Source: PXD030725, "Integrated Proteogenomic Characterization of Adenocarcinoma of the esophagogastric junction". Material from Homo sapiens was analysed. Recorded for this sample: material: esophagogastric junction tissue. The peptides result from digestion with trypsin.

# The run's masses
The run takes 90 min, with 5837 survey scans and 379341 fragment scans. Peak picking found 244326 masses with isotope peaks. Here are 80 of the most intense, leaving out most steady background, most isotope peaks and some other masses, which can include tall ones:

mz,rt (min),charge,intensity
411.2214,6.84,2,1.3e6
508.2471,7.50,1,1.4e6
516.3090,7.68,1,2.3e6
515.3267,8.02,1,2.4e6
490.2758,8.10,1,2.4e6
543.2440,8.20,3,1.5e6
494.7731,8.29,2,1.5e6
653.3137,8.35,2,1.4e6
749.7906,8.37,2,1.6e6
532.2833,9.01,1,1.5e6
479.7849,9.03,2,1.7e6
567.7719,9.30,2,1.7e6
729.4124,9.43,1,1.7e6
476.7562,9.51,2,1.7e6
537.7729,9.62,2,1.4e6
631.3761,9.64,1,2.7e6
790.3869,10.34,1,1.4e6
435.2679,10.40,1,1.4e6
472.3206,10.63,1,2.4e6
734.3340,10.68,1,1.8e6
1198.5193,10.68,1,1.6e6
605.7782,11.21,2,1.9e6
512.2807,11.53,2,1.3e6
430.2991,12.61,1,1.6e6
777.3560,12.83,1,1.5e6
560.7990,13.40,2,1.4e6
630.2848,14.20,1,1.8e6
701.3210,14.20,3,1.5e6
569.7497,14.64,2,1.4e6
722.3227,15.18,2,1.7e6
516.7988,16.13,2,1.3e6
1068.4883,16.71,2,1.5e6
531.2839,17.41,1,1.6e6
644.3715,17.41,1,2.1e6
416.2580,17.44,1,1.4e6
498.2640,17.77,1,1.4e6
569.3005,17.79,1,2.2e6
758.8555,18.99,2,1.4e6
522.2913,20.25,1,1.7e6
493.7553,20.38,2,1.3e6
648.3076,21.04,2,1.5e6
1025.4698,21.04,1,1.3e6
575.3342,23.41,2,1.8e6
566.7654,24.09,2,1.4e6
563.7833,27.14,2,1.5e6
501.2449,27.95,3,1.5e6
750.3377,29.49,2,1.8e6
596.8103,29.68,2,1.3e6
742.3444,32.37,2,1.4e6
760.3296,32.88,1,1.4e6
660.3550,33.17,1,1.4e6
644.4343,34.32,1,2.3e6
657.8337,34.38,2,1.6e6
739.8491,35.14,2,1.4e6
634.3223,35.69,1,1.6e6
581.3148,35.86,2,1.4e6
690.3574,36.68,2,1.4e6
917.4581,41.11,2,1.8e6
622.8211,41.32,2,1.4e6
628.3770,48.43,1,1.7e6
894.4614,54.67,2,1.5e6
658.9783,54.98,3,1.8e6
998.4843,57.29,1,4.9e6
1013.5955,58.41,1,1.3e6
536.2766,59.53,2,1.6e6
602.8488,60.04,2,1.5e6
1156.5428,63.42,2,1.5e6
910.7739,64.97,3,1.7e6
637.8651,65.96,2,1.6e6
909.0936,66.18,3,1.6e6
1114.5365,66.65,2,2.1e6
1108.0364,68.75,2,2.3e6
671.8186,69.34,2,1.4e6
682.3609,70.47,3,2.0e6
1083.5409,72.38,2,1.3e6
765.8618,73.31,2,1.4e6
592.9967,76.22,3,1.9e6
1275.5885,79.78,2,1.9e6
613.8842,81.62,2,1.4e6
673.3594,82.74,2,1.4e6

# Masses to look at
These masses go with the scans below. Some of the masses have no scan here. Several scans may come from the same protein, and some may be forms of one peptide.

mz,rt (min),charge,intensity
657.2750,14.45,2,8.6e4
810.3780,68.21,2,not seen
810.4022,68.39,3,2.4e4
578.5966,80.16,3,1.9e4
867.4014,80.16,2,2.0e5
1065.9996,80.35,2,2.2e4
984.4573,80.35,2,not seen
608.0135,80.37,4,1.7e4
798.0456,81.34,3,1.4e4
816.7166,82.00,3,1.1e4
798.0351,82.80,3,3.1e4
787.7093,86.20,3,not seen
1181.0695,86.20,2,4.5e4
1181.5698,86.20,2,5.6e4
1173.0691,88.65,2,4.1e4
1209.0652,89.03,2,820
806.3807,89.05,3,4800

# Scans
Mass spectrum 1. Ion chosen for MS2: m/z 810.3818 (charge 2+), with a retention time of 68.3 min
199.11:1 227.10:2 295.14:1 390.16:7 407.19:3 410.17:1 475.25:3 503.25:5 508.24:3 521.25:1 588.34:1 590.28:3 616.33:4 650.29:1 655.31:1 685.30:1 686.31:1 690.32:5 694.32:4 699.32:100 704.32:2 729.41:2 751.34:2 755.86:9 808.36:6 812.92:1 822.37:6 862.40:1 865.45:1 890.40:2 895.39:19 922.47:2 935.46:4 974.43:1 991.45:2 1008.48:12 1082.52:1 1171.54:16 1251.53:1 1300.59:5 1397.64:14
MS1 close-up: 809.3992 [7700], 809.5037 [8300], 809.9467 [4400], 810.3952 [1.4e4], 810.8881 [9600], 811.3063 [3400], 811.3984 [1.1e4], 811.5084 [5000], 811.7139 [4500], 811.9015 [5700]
Annotation:
521.25,y4
650.29,y5
751.34,y6
822.37,y7
935.46,y8
1082.52,y9
295.14,b2
410.17,b3
685.30,b5
503.25,y4-H2O
Rank 1: FFDQFLATEVC[Carbamidomethyl]SR [good, 90%]
From: Gastric triacylglycerol lipase (LIPF, P07098)

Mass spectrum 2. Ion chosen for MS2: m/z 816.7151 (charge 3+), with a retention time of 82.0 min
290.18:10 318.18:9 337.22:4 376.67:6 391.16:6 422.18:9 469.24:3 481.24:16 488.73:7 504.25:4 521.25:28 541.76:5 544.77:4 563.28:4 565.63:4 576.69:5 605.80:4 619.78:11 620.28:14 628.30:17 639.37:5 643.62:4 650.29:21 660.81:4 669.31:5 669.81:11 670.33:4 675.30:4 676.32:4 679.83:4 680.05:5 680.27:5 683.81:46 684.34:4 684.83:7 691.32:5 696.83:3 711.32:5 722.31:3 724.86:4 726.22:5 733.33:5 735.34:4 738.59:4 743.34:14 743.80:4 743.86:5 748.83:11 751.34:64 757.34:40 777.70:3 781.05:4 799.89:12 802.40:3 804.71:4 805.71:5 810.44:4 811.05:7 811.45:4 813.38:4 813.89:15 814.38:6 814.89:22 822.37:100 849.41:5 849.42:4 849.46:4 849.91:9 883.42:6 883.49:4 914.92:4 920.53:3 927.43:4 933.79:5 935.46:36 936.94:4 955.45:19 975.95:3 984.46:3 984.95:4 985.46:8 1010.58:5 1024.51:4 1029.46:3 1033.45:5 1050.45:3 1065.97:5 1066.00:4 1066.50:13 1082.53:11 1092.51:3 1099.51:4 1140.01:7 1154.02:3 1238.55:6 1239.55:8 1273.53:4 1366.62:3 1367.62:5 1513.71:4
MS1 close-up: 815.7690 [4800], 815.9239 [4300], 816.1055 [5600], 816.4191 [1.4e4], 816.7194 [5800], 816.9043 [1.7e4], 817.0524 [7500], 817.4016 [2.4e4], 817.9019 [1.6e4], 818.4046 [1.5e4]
Against scan 1, the neutral mass is about 828.37 Da heavier. The peaks in common include that scan's y4, y5, y6, y7, y8 and y9. Shifted by that mass: scan 1's b3 to 1238.55 (b9 here).
Annotation:
422.18,y3
521.25,y4
650.29,y5
751.34,y6
822.37,y7
935.46,y8
1082.53,y9
541.76,y9++
605.80,y10++
984.46,y16++
1066.00,y17++
318.18,b2
481.24,b3
488.73,b7++
1238.55,b9
619.78,b9++
1366.62,b10
683.81,b10++
1513.71,b11
757.34,b11++
813.89,b12++
849.41,b13++
733.33,y6-H2O
927.43,y15-NH3++
975.95,y16-NH3++
675.30,b10-NH3++
748.83,b11-NH3++
955.45,b15-H2O++
290.18,a2
811.05,parent-NH3+++
391.16,internal FDQ
504.25,internal DQFL
620.28,b9++ iso1
849.91,b13++ iso1
1239.55,b9 iso1
1367.62,b10 iso1
Rank 1: [Carbamidomethyl]-IFYPHNFFDQFLATEVC[Carbamidomethyl]SR [tentative, 60%]; alternatively something else [tentative, 40%]
From: Gastric triacylglycerol lipase (LIPF, P07098), if the peptide is right

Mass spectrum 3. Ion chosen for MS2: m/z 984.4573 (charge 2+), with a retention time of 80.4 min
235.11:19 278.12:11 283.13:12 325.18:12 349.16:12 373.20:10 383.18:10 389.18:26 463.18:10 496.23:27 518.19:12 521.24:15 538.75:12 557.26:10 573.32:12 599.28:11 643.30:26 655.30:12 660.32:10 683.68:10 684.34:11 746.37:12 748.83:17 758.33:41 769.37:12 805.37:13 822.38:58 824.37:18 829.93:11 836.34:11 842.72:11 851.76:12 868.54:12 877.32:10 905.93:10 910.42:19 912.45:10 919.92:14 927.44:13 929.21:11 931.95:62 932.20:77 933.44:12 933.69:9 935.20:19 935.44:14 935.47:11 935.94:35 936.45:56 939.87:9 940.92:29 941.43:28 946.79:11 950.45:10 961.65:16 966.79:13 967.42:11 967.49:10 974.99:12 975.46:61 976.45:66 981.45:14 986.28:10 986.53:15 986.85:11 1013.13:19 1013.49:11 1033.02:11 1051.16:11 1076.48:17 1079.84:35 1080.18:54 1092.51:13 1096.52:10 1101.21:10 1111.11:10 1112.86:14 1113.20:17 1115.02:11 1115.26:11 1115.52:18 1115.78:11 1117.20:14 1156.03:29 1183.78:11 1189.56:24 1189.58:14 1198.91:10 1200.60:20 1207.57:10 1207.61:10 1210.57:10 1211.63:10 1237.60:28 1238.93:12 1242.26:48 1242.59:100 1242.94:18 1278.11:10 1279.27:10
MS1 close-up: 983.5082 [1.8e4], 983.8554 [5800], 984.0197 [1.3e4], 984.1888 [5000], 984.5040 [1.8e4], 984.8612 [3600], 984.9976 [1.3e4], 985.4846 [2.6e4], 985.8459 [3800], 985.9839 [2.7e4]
Compared with scan 1, the neutral mass is about 348.15 Da heavier. The peaks in common include scan 1's y4, y7 and y8. Shifted by that mass: scan 1's b2 to 643.30 (b5 here), b3 to 758.33 (b6 here).
Annotation:
521.24,y4
822.38,y7
935.47,y8
1210.57,y10
935.94,y15++
349.16,b3
496.23,b4
643.30,b5
758.33,b6
975.46,parent-H2O++
Rank 1: PHNFFDQFLATEVC[Carbamidomethyl]SR [firm, 99%]
From: Gastric triacylglycerol lipase (LIPF, P07098)

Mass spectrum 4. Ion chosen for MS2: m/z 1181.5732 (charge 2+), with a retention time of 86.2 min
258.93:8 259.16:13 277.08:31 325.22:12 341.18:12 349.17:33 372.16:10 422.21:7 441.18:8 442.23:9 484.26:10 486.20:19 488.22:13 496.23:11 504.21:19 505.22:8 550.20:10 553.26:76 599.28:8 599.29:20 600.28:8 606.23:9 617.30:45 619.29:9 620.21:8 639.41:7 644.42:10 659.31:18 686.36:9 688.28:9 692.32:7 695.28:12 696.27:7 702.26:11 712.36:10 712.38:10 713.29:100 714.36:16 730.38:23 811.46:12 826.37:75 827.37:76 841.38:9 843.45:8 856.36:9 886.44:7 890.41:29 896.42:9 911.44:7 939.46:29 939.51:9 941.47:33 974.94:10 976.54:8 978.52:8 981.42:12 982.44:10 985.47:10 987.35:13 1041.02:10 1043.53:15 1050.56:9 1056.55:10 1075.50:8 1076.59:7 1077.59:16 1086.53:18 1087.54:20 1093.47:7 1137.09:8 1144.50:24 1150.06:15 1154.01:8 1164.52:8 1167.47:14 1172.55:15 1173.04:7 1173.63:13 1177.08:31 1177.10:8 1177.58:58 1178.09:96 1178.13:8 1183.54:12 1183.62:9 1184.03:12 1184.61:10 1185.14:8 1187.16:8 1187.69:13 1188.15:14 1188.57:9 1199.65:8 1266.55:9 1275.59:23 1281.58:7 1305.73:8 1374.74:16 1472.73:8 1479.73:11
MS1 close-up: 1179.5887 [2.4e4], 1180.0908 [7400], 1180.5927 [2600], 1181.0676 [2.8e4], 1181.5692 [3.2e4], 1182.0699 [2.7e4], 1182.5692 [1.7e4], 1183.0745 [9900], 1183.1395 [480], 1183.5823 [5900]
Annotation:
349.17,y3
553.26,y5
713.29,y6
826.37,y7
939.46,y8
1086.53,y9
277.08,b2
504.21,b4
617.30,b5
730.38,b6
890.41,b7
1275.59,b11
695.28,y6-H2O
696.27,y6-NH3
372.16,b3-H2O
486.20,b4-H2O
599.29,b5-H2O
1144.50,b10-H2O
1172.55,parent-NH3++
827.37,y7 iso1
1087.54,y9 iso1
Rank 1: EM[Oxidation]LNLLC[Carbamidomethyl]SNALFIIC[Carbamidomethyl]GFDSK at M+1 [good, 95%]
From: Gastric triacylglycerol lipase (LIPF, P07098)

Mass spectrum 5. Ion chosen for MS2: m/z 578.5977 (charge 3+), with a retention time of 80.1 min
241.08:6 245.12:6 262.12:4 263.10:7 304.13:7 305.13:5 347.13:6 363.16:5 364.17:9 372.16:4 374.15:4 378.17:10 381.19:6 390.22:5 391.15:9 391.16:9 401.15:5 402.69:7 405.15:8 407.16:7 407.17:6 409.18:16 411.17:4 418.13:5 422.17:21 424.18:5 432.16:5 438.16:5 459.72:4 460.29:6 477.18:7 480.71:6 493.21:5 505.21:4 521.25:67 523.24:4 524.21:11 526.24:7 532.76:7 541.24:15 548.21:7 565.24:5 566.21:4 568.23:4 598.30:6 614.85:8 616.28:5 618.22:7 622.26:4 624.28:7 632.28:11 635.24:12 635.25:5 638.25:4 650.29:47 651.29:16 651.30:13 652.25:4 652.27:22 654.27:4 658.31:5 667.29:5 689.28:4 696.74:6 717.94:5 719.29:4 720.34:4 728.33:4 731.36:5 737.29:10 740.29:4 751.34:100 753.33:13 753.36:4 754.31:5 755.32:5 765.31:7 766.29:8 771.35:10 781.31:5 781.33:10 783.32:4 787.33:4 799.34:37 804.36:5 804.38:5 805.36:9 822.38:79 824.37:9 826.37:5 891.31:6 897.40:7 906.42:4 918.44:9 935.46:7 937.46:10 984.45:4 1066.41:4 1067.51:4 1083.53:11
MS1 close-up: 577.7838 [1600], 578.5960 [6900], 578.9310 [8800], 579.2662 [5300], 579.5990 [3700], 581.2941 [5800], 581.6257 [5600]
Against scan 1, the neutral mass is about 114.02 Da heavier. The peaks in common include scan 1's y4, y5, y6, y7 and y8. Shifted by that mass: scan 1's b5 to 799.34 (b6 here).
Annotation:
521.25,y4
650.29,y5
751.34,y6
822.38,y7
935.46,y8
262.12,b2
409.18,b3
524.21,b4
652.27,b5
799.34,b6
245.12,y2-NH3
405.15,y3-NH3
632.28,y5-H2O
804.36,y7-H2O
805.36,y7-NH3
402.69,y7-H2O++
918.44,y8-NH3
459.72,y8-NH3++
532.76,y9-H2O++
728.33,y12-NH3++
635.25,b5-NH3
781.33,b6-H2O
381.19,a3
771.35,a6
347.13,internal VC[Carbamidomethyl]S
Rank 1: NFFDQFLATEVC[Carbamidomethyl]SR [firm, 99%]
From: Gastric triacylglycerol lipase (LIPF, P07098)

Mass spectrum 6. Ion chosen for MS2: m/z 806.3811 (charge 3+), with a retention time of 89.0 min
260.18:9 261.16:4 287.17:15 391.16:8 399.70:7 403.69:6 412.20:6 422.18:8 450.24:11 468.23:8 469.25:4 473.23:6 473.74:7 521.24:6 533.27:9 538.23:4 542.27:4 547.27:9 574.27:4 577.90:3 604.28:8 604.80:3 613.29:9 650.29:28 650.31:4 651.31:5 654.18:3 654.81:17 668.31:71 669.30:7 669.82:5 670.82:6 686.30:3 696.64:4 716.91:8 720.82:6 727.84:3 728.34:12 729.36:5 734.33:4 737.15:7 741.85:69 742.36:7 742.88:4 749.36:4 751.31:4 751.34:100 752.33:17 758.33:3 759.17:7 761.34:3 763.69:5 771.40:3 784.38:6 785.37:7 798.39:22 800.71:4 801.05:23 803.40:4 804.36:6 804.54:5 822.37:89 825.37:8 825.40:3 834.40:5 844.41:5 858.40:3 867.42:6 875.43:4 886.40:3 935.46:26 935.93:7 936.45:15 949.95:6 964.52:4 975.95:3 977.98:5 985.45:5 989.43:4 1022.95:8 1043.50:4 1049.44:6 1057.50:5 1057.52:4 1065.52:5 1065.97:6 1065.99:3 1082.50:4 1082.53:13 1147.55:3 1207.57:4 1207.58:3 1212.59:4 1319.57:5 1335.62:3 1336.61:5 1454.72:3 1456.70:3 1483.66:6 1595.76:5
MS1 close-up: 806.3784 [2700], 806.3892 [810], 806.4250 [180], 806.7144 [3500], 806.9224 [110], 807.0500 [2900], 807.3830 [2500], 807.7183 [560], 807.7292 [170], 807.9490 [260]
Against scan 3, this peptide measures about 449.22 Da heavier. Recurring here: that scan's y4, y7, y8 and y15++. Shifted by that mass: that scan's b3 to 798.39 (b6 here), b6 to 1207.57 (b9 here).
Annotation:
422.18,y3
521.24,y4
650.29,y5
751.34,y6
822.37,y7
935.46,y8
468.23,y8++
1082.53,y9
935.93,y15++
1065.99,y17++
287.17,b2
450.24,b3
798.39,b6
399.70,b6++
473.23,b7++
1207.57,b9
604.28,b9++
1335.62,b10
668.31,b10++
741.85,b11++
1595.76,b12
804.36,y7-H2O
727.84,y12-H2O++
728.34,y12-NH3++
858.40,y14-H2O++
975.95,y16-NH3++
825.40,b13-NH3++
875.43,b14-H2O++
800.71,parent-NH3+++
391.16,internal FDQ
538.23,internal FFDQ
758.33,internal PHNFFD
473.74,b7++ iso1
1336.61,b10 iso1
Rank 1: [Delta:H(2)C(2)]-IFYPHNFFDQFLATEVC[Carbamidomethyl]SR [good, 85%]; alternatively something else [speculative, 15%]
From: Gastric triacylglycerol lipase (LIPF, P07098)

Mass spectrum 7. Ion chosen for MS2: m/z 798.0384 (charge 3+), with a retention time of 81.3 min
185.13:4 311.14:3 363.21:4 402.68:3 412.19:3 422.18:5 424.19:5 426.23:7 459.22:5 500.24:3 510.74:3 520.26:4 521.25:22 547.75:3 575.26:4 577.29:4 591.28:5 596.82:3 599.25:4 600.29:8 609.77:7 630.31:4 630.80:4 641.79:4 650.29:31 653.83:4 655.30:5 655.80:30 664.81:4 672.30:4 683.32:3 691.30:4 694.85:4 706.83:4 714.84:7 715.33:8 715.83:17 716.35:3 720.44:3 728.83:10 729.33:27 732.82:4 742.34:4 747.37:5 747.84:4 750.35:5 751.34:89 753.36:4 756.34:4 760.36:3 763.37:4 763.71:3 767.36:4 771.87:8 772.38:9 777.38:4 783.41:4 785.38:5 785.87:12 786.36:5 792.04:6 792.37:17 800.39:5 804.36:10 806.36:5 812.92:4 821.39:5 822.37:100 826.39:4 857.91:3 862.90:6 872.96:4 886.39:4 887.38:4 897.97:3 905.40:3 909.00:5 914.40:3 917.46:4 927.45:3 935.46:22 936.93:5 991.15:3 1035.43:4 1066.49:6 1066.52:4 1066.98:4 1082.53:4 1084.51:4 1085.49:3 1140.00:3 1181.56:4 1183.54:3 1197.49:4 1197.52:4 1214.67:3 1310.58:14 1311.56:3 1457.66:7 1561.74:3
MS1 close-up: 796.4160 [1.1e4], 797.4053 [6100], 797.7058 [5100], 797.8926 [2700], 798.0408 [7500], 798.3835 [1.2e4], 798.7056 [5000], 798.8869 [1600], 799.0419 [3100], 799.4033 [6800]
Relative to scan 6, the neutral mass is about 25.03 Da lighter. Recurring here: scan 6's y3, y4, y5, y6, y7, y8 and y9. Shifted by that mass, divided by the ion's charge: scan 6's b10 to 1310.58, b10++ to 655.80, b11++ to 729.33.
Annotation:
422.18,y3
521.25,y4
650.29,y5
751.34,y6
822.37,y7
935.46,y8
1082.53,y9
1066.49,y17++
1140.00,y18++
772.38,b6
1066.52,b8
1181.56,b9
591.28,b9++
1310.58,b10
655.80,b10++
1457.66,b11
729.33,b11++
785.87,b12++
821.39,b13++
804.36,y7-H2O
402.68,y7-H2O++
917.46,y8-H2O
459.22,y8-H2O++
728.83,y12-NH3++
862.90,b14-H2O++
927.45,b15-H2O++
792.04,parent-H2O+++
792.37,parent-NH3+++
185.13,internal LA
Rank 1: IFYPHNFFDQ[Deamidated]FLATEVC[Carbamidomethyl]SR [good, 95%]
From: Gastric triacylglycerol lipase (LIPF, P07098)

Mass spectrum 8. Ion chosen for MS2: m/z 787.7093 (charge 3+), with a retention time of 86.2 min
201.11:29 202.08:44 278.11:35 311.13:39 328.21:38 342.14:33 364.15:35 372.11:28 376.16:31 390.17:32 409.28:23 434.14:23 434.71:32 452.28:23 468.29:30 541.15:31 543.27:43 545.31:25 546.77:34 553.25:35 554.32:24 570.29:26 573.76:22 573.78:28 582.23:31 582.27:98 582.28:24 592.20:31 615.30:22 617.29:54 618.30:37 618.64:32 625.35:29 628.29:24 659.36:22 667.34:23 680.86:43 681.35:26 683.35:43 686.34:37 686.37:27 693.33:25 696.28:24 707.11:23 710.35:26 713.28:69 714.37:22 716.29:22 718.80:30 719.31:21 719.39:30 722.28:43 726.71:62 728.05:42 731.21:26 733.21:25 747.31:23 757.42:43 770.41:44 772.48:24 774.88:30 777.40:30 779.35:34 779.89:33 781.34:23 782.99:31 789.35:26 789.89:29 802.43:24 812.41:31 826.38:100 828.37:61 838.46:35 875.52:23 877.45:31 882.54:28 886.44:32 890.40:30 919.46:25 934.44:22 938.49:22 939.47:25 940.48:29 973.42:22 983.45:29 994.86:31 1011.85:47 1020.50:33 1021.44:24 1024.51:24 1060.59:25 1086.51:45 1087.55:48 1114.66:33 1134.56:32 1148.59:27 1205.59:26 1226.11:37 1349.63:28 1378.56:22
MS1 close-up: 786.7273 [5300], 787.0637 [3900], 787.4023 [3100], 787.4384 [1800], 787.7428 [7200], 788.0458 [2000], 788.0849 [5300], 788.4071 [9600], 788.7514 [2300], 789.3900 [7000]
Annotation:
553.25,y5
713.28,y6
826.38,y7
1086.51,y9
390.17,b3
617.29,b5
890.40,b7
Rank 1: EM[Oxidation]LNLLC[Carbamidomethyl]SNALFIIC[Carbamidomethyl]GFDSK [good, 90%]
From: Gastric triacylglycerol lipase (LIPF, P07098)

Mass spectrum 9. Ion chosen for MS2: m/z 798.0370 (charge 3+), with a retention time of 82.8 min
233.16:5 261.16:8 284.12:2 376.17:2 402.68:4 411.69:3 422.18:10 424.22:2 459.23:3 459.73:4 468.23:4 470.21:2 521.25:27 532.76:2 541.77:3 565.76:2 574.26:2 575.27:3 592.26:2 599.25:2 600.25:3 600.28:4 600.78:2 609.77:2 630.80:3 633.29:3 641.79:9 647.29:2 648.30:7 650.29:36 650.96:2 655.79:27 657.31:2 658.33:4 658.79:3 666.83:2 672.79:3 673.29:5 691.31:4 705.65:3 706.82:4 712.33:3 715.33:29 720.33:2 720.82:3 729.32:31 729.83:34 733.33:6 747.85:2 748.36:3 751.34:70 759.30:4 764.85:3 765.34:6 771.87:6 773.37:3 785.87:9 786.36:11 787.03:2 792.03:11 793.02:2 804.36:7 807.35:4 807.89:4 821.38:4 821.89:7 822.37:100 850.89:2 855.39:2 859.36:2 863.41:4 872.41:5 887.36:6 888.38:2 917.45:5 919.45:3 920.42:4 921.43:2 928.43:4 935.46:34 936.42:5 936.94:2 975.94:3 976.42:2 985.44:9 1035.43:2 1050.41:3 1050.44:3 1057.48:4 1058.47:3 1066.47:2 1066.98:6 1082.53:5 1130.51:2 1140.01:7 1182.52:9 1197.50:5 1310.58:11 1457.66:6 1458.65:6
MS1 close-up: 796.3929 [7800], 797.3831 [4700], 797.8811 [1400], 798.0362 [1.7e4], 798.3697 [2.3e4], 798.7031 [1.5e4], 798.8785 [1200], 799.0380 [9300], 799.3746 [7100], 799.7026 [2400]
The same precursor as scan 7, but 2 min later. A modification may sit on another residue here, which would move the fragments between the two sites. The peaks in common include scan 7's y4, y5, y6, y7, y8, y9, y17++ and y18++.
Annotation:
422.18,y3
521.25,y4
650.29,y5
751.34,y6
376.17,y6++
822.37,y7
411.69,y7++
935.46,y8
468.23,y8++
1082.53,y9
541.77,y9++
1066.47,y17++
1140.01,y18++
261.16,b2
424.22,b3
658.33,b5
920.42,b7
1182.52,b9
1310.58,b10
655.79,b10++
1457.66,b11
729.32,b11++
785.87,b12++
821.38,b13++
936.42,b15++
733.33,y6-H2O
804.36,y7-H2O
402.68,y7-H2O++
917.45,y8-H2O
459.23,y8-H2O++
532.76,y9-H2O++
975.94,y16-H2O++
976.42,y16-NH3++
720.33,b11-H2O++
720.82,b11-NH3++
1057.48,b17-NH3++
233.16,a2
792.03,parent-H2O+++
759.30,internal PHN[Deamidated]FFD
729.83,b11++ iso1
786.36,b12++ iso1
Rank 1: IFYPHN[Deamidated]FFDQFLATEVC[Carbamidomethyl]SR [firm, 98%]
From: Gastric triacylglycerol lipase (LIPF, P07098)

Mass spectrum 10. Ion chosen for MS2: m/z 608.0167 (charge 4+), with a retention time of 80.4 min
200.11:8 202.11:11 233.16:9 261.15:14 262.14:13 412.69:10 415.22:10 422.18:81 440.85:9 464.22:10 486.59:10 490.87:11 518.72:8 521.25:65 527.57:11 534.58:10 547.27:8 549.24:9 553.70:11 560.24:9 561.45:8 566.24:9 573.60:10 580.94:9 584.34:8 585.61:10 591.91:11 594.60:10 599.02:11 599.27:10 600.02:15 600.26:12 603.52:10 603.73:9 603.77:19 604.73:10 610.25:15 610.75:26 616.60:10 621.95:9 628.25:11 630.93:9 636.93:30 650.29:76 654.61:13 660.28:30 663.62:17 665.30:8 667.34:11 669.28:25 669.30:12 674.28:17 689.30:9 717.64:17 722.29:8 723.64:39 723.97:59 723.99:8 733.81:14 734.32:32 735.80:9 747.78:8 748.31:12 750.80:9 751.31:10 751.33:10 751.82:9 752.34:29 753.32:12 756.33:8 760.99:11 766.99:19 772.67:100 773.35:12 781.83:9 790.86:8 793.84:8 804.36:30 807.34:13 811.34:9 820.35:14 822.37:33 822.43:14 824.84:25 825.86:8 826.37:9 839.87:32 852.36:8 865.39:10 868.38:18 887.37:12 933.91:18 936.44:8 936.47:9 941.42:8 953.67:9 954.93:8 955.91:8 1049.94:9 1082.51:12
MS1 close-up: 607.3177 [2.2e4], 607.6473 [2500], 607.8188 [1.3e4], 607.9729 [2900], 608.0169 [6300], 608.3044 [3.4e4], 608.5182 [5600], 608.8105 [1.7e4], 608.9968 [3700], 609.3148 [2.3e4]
Compared with scan 6, this peptide measures about 11.92 Da heavier. The peaks in common include that scan's y3, y4, y5, y6 and y7. Moved by the same mass, divided by the ion's charge: that scan's b9++ to 610.25, b10++ to 674.28.
Annotation:
262.14,y2
422.18,y3
521.25,y4
650.29,y5
751.33,y6
822.37,y7
1082.51,y9
636.93,y15+++
669.28,y16+++
723.64,y17+++
772.67,y18+++
261.15,b2
610.25,b9++
674.28,b10++
804.36,b12++
839.87,b13++
954.93,b15++
734.32,y6-NH3
820.35,y13-H2O++
233.16,a2
603.52,parent-H2O++++
603.77,parent-NH3++++
723.97,y17+++ iso1
Rank 1: IFYPHNFFDQFLATEVC[Carbamidomethyl]SR + a calcium ion in place of two protons (+37.947 Da) (site open) [good, 90%]
From: Gastric triacylglycerol lipase (LIPF, P07098)

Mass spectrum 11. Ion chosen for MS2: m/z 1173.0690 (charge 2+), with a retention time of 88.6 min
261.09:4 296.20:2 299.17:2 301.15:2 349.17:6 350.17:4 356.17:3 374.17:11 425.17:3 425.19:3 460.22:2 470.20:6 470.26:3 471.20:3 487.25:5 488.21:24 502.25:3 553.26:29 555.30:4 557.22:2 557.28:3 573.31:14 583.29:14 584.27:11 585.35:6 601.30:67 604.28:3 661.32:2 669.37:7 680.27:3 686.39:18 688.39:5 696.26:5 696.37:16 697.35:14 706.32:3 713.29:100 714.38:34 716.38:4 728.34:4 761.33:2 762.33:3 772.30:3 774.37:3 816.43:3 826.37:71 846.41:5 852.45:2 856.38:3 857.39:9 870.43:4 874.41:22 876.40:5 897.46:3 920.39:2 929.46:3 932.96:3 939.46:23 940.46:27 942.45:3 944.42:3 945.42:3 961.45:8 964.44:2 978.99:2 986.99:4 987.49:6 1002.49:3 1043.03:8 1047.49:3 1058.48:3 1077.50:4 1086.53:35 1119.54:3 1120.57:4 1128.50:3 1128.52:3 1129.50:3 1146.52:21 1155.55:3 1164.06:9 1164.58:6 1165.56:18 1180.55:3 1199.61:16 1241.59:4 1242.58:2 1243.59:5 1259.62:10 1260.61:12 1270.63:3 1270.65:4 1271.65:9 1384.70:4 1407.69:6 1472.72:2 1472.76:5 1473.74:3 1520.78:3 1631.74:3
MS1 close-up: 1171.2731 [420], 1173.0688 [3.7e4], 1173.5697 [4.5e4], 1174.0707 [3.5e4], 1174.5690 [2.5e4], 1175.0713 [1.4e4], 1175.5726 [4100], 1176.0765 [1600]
Against scan 8, this peptide measures about 15.98 Da lighter. Shared peaks include that scan's y5, y6, y7 and y9. Shifted by that mass: scan 8's b5 to 601.30, b7 to 874.41.
Annotation:
349.17,y3
553.26,y5
713.29,y6
826.37,y7
939.46,y8
1086.53,y9
1199.61,y10
1270.65,y11
1384.70,y12
1631.74,y14
929.46,y16++
1043.03,y18++
261.09,b2
374.17,b3
488.21,b4
601.30,b5
714.38,b6
874.41,b7
961.45,b8
1146.52,b10
1259.62,b11
696.26,y6-NH3
356.17,b3-H2O
470.20,b4-H2O
583.29,b5-H2O
584.27,b5-NH3
696.37,b6-H2O
697.35,b6-NH3
857.39,b7-NH3
944.42,b8-NH3
1058.48,b9-NH3
1128.52,b10-H2O
1129.50,b10-NH3
1241.59,b11-H2O
1242.58,b11-NH3
460.22,a4
573.31,a5
686.39,a6
846.41,a7
1164.06,parent-H2O++
1164.58,parent-NH3++
299.17,internal NAL
940.46,y8 iso1
945.42,b8-NH3 iso1
Rank 1: EMLNLLC[Carbamidomethyl]SNALFIIC[Carbamidomethyl]GFDSK [firm, 99%]
From: Gastric triacylglycerol lipase (LIPF, P07098)

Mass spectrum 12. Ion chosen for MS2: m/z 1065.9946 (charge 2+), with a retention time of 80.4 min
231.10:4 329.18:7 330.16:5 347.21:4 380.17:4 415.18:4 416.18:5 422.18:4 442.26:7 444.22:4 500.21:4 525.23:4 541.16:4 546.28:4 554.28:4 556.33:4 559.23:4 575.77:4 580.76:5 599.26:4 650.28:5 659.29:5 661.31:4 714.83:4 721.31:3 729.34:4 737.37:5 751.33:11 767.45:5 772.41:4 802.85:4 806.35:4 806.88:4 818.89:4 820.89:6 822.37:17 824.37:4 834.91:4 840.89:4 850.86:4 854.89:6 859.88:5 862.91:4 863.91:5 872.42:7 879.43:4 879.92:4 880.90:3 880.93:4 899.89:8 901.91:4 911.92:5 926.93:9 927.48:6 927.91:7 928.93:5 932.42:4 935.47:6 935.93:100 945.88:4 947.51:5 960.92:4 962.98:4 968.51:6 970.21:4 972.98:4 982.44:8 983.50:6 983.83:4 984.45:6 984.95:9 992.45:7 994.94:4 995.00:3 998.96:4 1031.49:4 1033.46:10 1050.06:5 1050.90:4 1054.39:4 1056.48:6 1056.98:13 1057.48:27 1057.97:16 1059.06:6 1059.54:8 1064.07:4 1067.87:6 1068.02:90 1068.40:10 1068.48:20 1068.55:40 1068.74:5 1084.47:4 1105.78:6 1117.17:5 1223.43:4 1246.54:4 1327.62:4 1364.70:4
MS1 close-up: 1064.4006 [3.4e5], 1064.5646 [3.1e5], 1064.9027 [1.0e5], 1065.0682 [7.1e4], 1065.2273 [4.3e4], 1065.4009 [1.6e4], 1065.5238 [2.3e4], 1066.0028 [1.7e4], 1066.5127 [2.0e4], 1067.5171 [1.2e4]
Compared with scan 3, the neutral mass is about 163.07 Da heavier. Shared peaks include that scan's y7, y8 and y15++. Moved by the same mass: scan 3's b4 to 659.29 (b5 here).
Annotation:
422.18,y3
650.28,y5
751.33,y6
822.37,y7
935.47,y8
935.93,y15++
984.45,y16++
659.29,b5
806.35,b6
525.23,b8++
926.93,y15-H2O++
380.17,b3-H2O
1056.98,parent-H2O++
1057.48,parent-NH3++
984.95,y16++ iso1
Rank 1: YPHNFFDQFLATEVC[Carbamidomethyl]SR [firm, 99%]
From: Gastric triacylglycerol lipase (LIPF, P07098)

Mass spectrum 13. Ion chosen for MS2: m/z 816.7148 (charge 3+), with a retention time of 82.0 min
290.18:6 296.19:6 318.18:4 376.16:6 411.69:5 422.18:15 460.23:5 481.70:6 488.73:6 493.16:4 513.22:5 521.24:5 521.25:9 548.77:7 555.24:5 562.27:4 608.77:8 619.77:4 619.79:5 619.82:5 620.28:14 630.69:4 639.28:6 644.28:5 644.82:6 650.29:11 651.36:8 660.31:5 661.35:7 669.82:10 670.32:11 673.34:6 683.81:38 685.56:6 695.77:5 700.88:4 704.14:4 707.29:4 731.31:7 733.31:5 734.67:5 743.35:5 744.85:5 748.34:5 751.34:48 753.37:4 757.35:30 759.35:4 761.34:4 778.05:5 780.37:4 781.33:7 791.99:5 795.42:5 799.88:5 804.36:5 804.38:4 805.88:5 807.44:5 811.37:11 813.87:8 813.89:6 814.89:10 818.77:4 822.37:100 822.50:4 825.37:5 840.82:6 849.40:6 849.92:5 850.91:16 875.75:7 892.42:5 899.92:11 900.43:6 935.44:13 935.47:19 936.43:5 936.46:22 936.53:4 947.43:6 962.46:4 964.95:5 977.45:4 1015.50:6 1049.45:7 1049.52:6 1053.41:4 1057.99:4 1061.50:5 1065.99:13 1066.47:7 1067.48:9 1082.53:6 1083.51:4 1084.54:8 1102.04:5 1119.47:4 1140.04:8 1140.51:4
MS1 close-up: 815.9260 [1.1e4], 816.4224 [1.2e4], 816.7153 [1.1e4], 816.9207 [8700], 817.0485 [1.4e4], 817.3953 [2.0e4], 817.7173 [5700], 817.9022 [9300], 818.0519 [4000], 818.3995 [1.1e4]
Compared with scan 10, the neutral mass is about 19.08 Da heavier. Recurring here: scan 10's y3, y4, y5, y6 and y7. Shifted by that mass, divided by the ion's charge: that scan's b9++ to 619.79, b10++ to 683.81, b12++ to 813.89, b13++ to 849.40.
Annotation:
422.18,y3
521.25,y4
650.29,y5
751.34,y6
822.37,y7
411.69,y7++
935.47,y8
1082.53,y9
1065.99,y17++
318.18,b2
488.73,b7++
562.27,b8++
619.79,b9++
683.81,b10++
757.35,b11++
813.89,b12++
849.40,b13++
899.92,b14++
804.36,y7-H2O
811.37,b6-H2O
748.34,b11-H2O++
936.46,y8 iso1
Rank 1: [Carbamidomethyl]-IFYPHNFFDQFLATEVC[Carbamidomethyl]SR [tentative, 60%]; alternatively something else [tentative, 40%]
From: Gastric triacylglycerol lipase (LIPF, P07098), if the peptide is right

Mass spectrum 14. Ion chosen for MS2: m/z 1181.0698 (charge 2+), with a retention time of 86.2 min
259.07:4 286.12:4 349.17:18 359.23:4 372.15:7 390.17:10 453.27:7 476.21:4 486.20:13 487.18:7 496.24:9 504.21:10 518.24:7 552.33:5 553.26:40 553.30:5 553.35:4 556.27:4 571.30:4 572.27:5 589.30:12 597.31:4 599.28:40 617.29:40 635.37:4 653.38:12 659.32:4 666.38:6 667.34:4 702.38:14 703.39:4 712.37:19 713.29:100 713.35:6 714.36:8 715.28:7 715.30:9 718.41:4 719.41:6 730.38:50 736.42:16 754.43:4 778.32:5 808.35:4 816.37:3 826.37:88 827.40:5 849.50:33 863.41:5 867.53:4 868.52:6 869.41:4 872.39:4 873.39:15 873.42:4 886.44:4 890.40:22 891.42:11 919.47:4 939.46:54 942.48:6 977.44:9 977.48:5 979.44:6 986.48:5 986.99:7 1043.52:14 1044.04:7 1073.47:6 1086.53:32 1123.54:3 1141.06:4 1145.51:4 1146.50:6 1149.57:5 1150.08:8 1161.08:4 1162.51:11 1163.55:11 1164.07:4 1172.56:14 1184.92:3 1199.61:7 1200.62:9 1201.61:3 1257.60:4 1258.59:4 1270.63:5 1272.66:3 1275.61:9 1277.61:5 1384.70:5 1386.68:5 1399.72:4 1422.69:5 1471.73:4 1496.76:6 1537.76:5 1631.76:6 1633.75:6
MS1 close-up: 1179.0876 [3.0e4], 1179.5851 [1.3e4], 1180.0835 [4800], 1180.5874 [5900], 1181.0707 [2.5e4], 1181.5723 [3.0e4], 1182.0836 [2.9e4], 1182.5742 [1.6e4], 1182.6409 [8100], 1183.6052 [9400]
The same neutral mass as scan 8, at another charge and at about the same time. Recurring here: scan 8's b3, b5, b7, y5, y6, y7 and y9.
Annotation:
349.17,y3
496.24,y4
553.26,y5
713.29,y6
826.37,y7
939.46,y8
1086.53,y9
1199.61,y10
1270.63,y11
1384.70,y12
1471.73,y13
1631.76,y14
816.37,y14++
986.48,y17++
390.17,b3
504.21,b4
617.29,b5
730.38,b6
890.40,b7
977.44,b8
1162.51,b10
1275.61,b11
1422.69,b12
808.35,y7-H2O
977.48,y17-H2O++
259.07,b2-H2O
372.15,b3-H2O
486.20,b4-H2O
487.18,b4-NH3
553.30,b5-CH4SO
599.28,b5-H2O
666.38,b6-CH4SO
712.37,b6-H2O
713.35,b6-NH3
872.39,b7-H2O
873.39,b7-NH3
1073.47,b9-H2O
1145.51,b10-NH3
1257.60,b11-H2O
1258.59,b11-NH3
476.21,a4
589.30,a5
702.38,a6
1172.56,parent-NH3++
986.99,y17++ iso1
1200.62,y10 iso1
Rank 1: EM[Oxidation]LNLLC[Carbamidomethyl]SNALFIIC[Carbamidomethyl]GFDSK [firm, 99%]
From: Gastric triacylglycerol lipase (LIPF, P07098)

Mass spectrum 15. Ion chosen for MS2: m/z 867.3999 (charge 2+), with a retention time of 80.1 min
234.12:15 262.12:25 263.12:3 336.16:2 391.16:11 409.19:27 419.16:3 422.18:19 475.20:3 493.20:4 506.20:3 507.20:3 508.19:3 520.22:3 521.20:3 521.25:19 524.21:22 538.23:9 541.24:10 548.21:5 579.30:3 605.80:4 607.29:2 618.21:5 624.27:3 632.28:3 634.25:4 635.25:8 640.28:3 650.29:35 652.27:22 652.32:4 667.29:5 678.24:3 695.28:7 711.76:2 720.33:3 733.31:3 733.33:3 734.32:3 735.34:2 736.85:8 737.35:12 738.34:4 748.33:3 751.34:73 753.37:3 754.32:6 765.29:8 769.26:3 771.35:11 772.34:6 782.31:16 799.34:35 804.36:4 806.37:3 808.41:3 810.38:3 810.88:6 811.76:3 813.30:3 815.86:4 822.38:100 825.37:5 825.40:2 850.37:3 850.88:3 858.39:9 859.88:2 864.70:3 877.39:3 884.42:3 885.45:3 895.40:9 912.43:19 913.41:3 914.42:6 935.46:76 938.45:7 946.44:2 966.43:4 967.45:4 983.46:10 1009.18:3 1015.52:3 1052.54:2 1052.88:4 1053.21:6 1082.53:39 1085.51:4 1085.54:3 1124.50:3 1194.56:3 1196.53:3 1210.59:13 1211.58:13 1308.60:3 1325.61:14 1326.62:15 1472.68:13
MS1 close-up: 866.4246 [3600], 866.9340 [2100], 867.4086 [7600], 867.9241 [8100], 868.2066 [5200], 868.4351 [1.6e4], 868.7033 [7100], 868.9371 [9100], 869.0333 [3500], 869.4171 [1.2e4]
Same neutral mass as scan 5, at another charge and at about the same time. The peaks in common include that scan's b4, b5, b6, y4, y5, y6, y7 and y8.
Annotation:
422.18,y3
521.25,y4
650.29,y5
751.34,y6
822.38,y7
935.46,y8
1082.53,y9
1210.59,y10
605.80,y10++
1325.61,y11
1472.68,y12
736.85,y12++
810.38,y13++
262.12,b2
409.19,b3
524.21,b4
652.27,b5
799.34,b6
912.43,b7
983.46,b8
632.28,y5-H2O
733.33,y6-H2O
734.32,y6-NH3
804.36,y7-H2O
1308.60,y11-NH3
506.20,b4-H2O
634.25,b5-H2O
635.25,b5-NH3
782.31,b6-NH3
895.40,b7-NH3
966.43,b8-NH3
1196.53,b10-NH3
234.12,a2
624.27,a5
771.35,a6
858.39,parent-H2O++
391.16,internal FDQ
538.23,internal FFDQ
737.35,y12++ iso1
1211.58,y10 iso1
1326.62,y11 iso1
Rank 1: NFFDQFLATEVC[Carbamidomethyl]SR [firm, 99%]
From: Gastric triacylglycerol lipase (LIPF, P07098)

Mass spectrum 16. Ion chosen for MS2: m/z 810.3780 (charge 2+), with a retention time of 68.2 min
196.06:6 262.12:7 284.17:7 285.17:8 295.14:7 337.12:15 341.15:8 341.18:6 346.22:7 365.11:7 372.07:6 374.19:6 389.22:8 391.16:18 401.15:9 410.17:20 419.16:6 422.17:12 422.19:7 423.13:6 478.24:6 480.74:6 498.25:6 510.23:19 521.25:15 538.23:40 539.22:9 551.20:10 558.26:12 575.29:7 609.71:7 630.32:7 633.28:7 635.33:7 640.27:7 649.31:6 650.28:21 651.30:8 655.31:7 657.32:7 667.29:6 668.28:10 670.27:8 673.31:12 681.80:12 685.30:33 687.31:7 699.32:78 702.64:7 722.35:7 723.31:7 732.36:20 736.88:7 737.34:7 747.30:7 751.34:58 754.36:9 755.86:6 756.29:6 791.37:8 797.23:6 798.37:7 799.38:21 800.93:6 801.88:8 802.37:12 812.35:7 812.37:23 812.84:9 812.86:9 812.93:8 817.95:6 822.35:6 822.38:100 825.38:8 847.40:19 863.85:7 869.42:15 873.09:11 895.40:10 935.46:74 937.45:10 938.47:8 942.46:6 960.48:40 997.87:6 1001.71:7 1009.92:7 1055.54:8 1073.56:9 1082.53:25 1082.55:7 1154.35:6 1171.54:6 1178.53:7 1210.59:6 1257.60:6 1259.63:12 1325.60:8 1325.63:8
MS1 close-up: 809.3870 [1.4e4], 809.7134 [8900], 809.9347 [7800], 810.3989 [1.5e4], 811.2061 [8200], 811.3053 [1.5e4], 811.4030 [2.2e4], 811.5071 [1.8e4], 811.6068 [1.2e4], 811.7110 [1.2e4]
The same precursor as scan 1 and at about the same time. Shared peaks include scan 1's b3, b5, y4, y5, y6, y7, y8 and y9.
Annotation:
521.25,y4
650.28,y5
751.34,y6
822.38,y7
935.46,y8
1082.53,y9
1210.59,y10
1325.63,y11
295.14,b2
410.17,b3
538.23,b4
685.30,b5
798.37,b6
869.42,b7
667.29,b5-H2O
668.28,b5-NH3
510.23,a4
389.22,internal QFL
Rank 1: FFDQFLATEVC[Carbamidomethyl]SR [firm, 99%]
From: Gastric triacylglycerol lipase (LIPF, P07098)

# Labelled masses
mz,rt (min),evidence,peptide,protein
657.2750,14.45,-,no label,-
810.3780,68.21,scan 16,FFDQFLATEVC[Carbamidomethyl]SR,LIPF
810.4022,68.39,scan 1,FFDQFLATEVC[Carbamidomethyl]SR,LIPF
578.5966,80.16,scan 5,NFFDQFLATEVC[Carbamidomethyl]SR,LIPF
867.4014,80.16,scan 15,NFFDQFLATEVC[Carbamidomethyl]SR,LIPF
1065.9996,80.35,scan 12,YPHNFFDQFLATEVC[Carbamidomethyl]SR,LIPF
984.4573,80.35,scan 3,PHNFFDQFLATEVC[Carbamidomethyl]SR,LIPF
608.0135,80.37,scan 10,IFYPHNFFDQFLATEVC[Carbamidomethyl]SR + a calcium ion in place of two protons (+37.947 Da) (site open),LIPF
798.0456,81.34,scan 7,IFYPHNFFDQ[Deamidated]FLATEVC[Carbamidomethyl]SR,LIPF
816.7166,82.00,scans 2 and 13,[Carbamidomethyl]-IFYPHNFFDQFLATEVC[Carbamidomethyl]SR (uncertain),"LIPF, if the peptide is right"
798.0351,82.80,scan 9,IFYPHN[Deamidated]FFDQFLATEVC[Carbamidomethyl]SR,LIPF
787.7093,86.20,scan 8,EM[Oxidation]LNLLC[Carbamidomethyl]SNALFIIC[Carbamidomethyl]GFDSK,LIPF
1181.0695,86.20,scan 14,EM[Oxidation]LNLLC[Carbamidomethyl]SNALFIIC[Carbamidomethyl]GFDSK,LIPF
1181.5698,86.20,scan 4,EM[Oxidation]LNLLC[Carbamidomethyl]SNALFIIC[Carbamidomethyl]GFDSK at M+1,LIPF
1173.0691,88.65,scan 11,EMLNLLC[Carbamidomethyl]SNALFIIC[Carbamidomethyl]GFDSK,LIPF
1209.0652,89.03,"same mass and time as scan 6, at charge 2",[Delta:H(2)C(2)]-IFYPHNFFDQFLATEVC[Carbamidomethyl]SR,LIPF
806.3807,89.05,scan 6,[Delta:H(2)C(2)]-IFYPHNFFDQFLATEVC[Carbamidomethyl]SR,LIPF

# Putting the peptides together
- Scans 1, 3, 4, 5, 6, 7, 8, 9, 10, 11, 12, 14, 15 and 16: 6 peptides of Gastric triacylglycerol lipase (LIPF, P07098). These scans cover residues 230-268 of its 398 residues. Scans 2 and 13 may belong here too.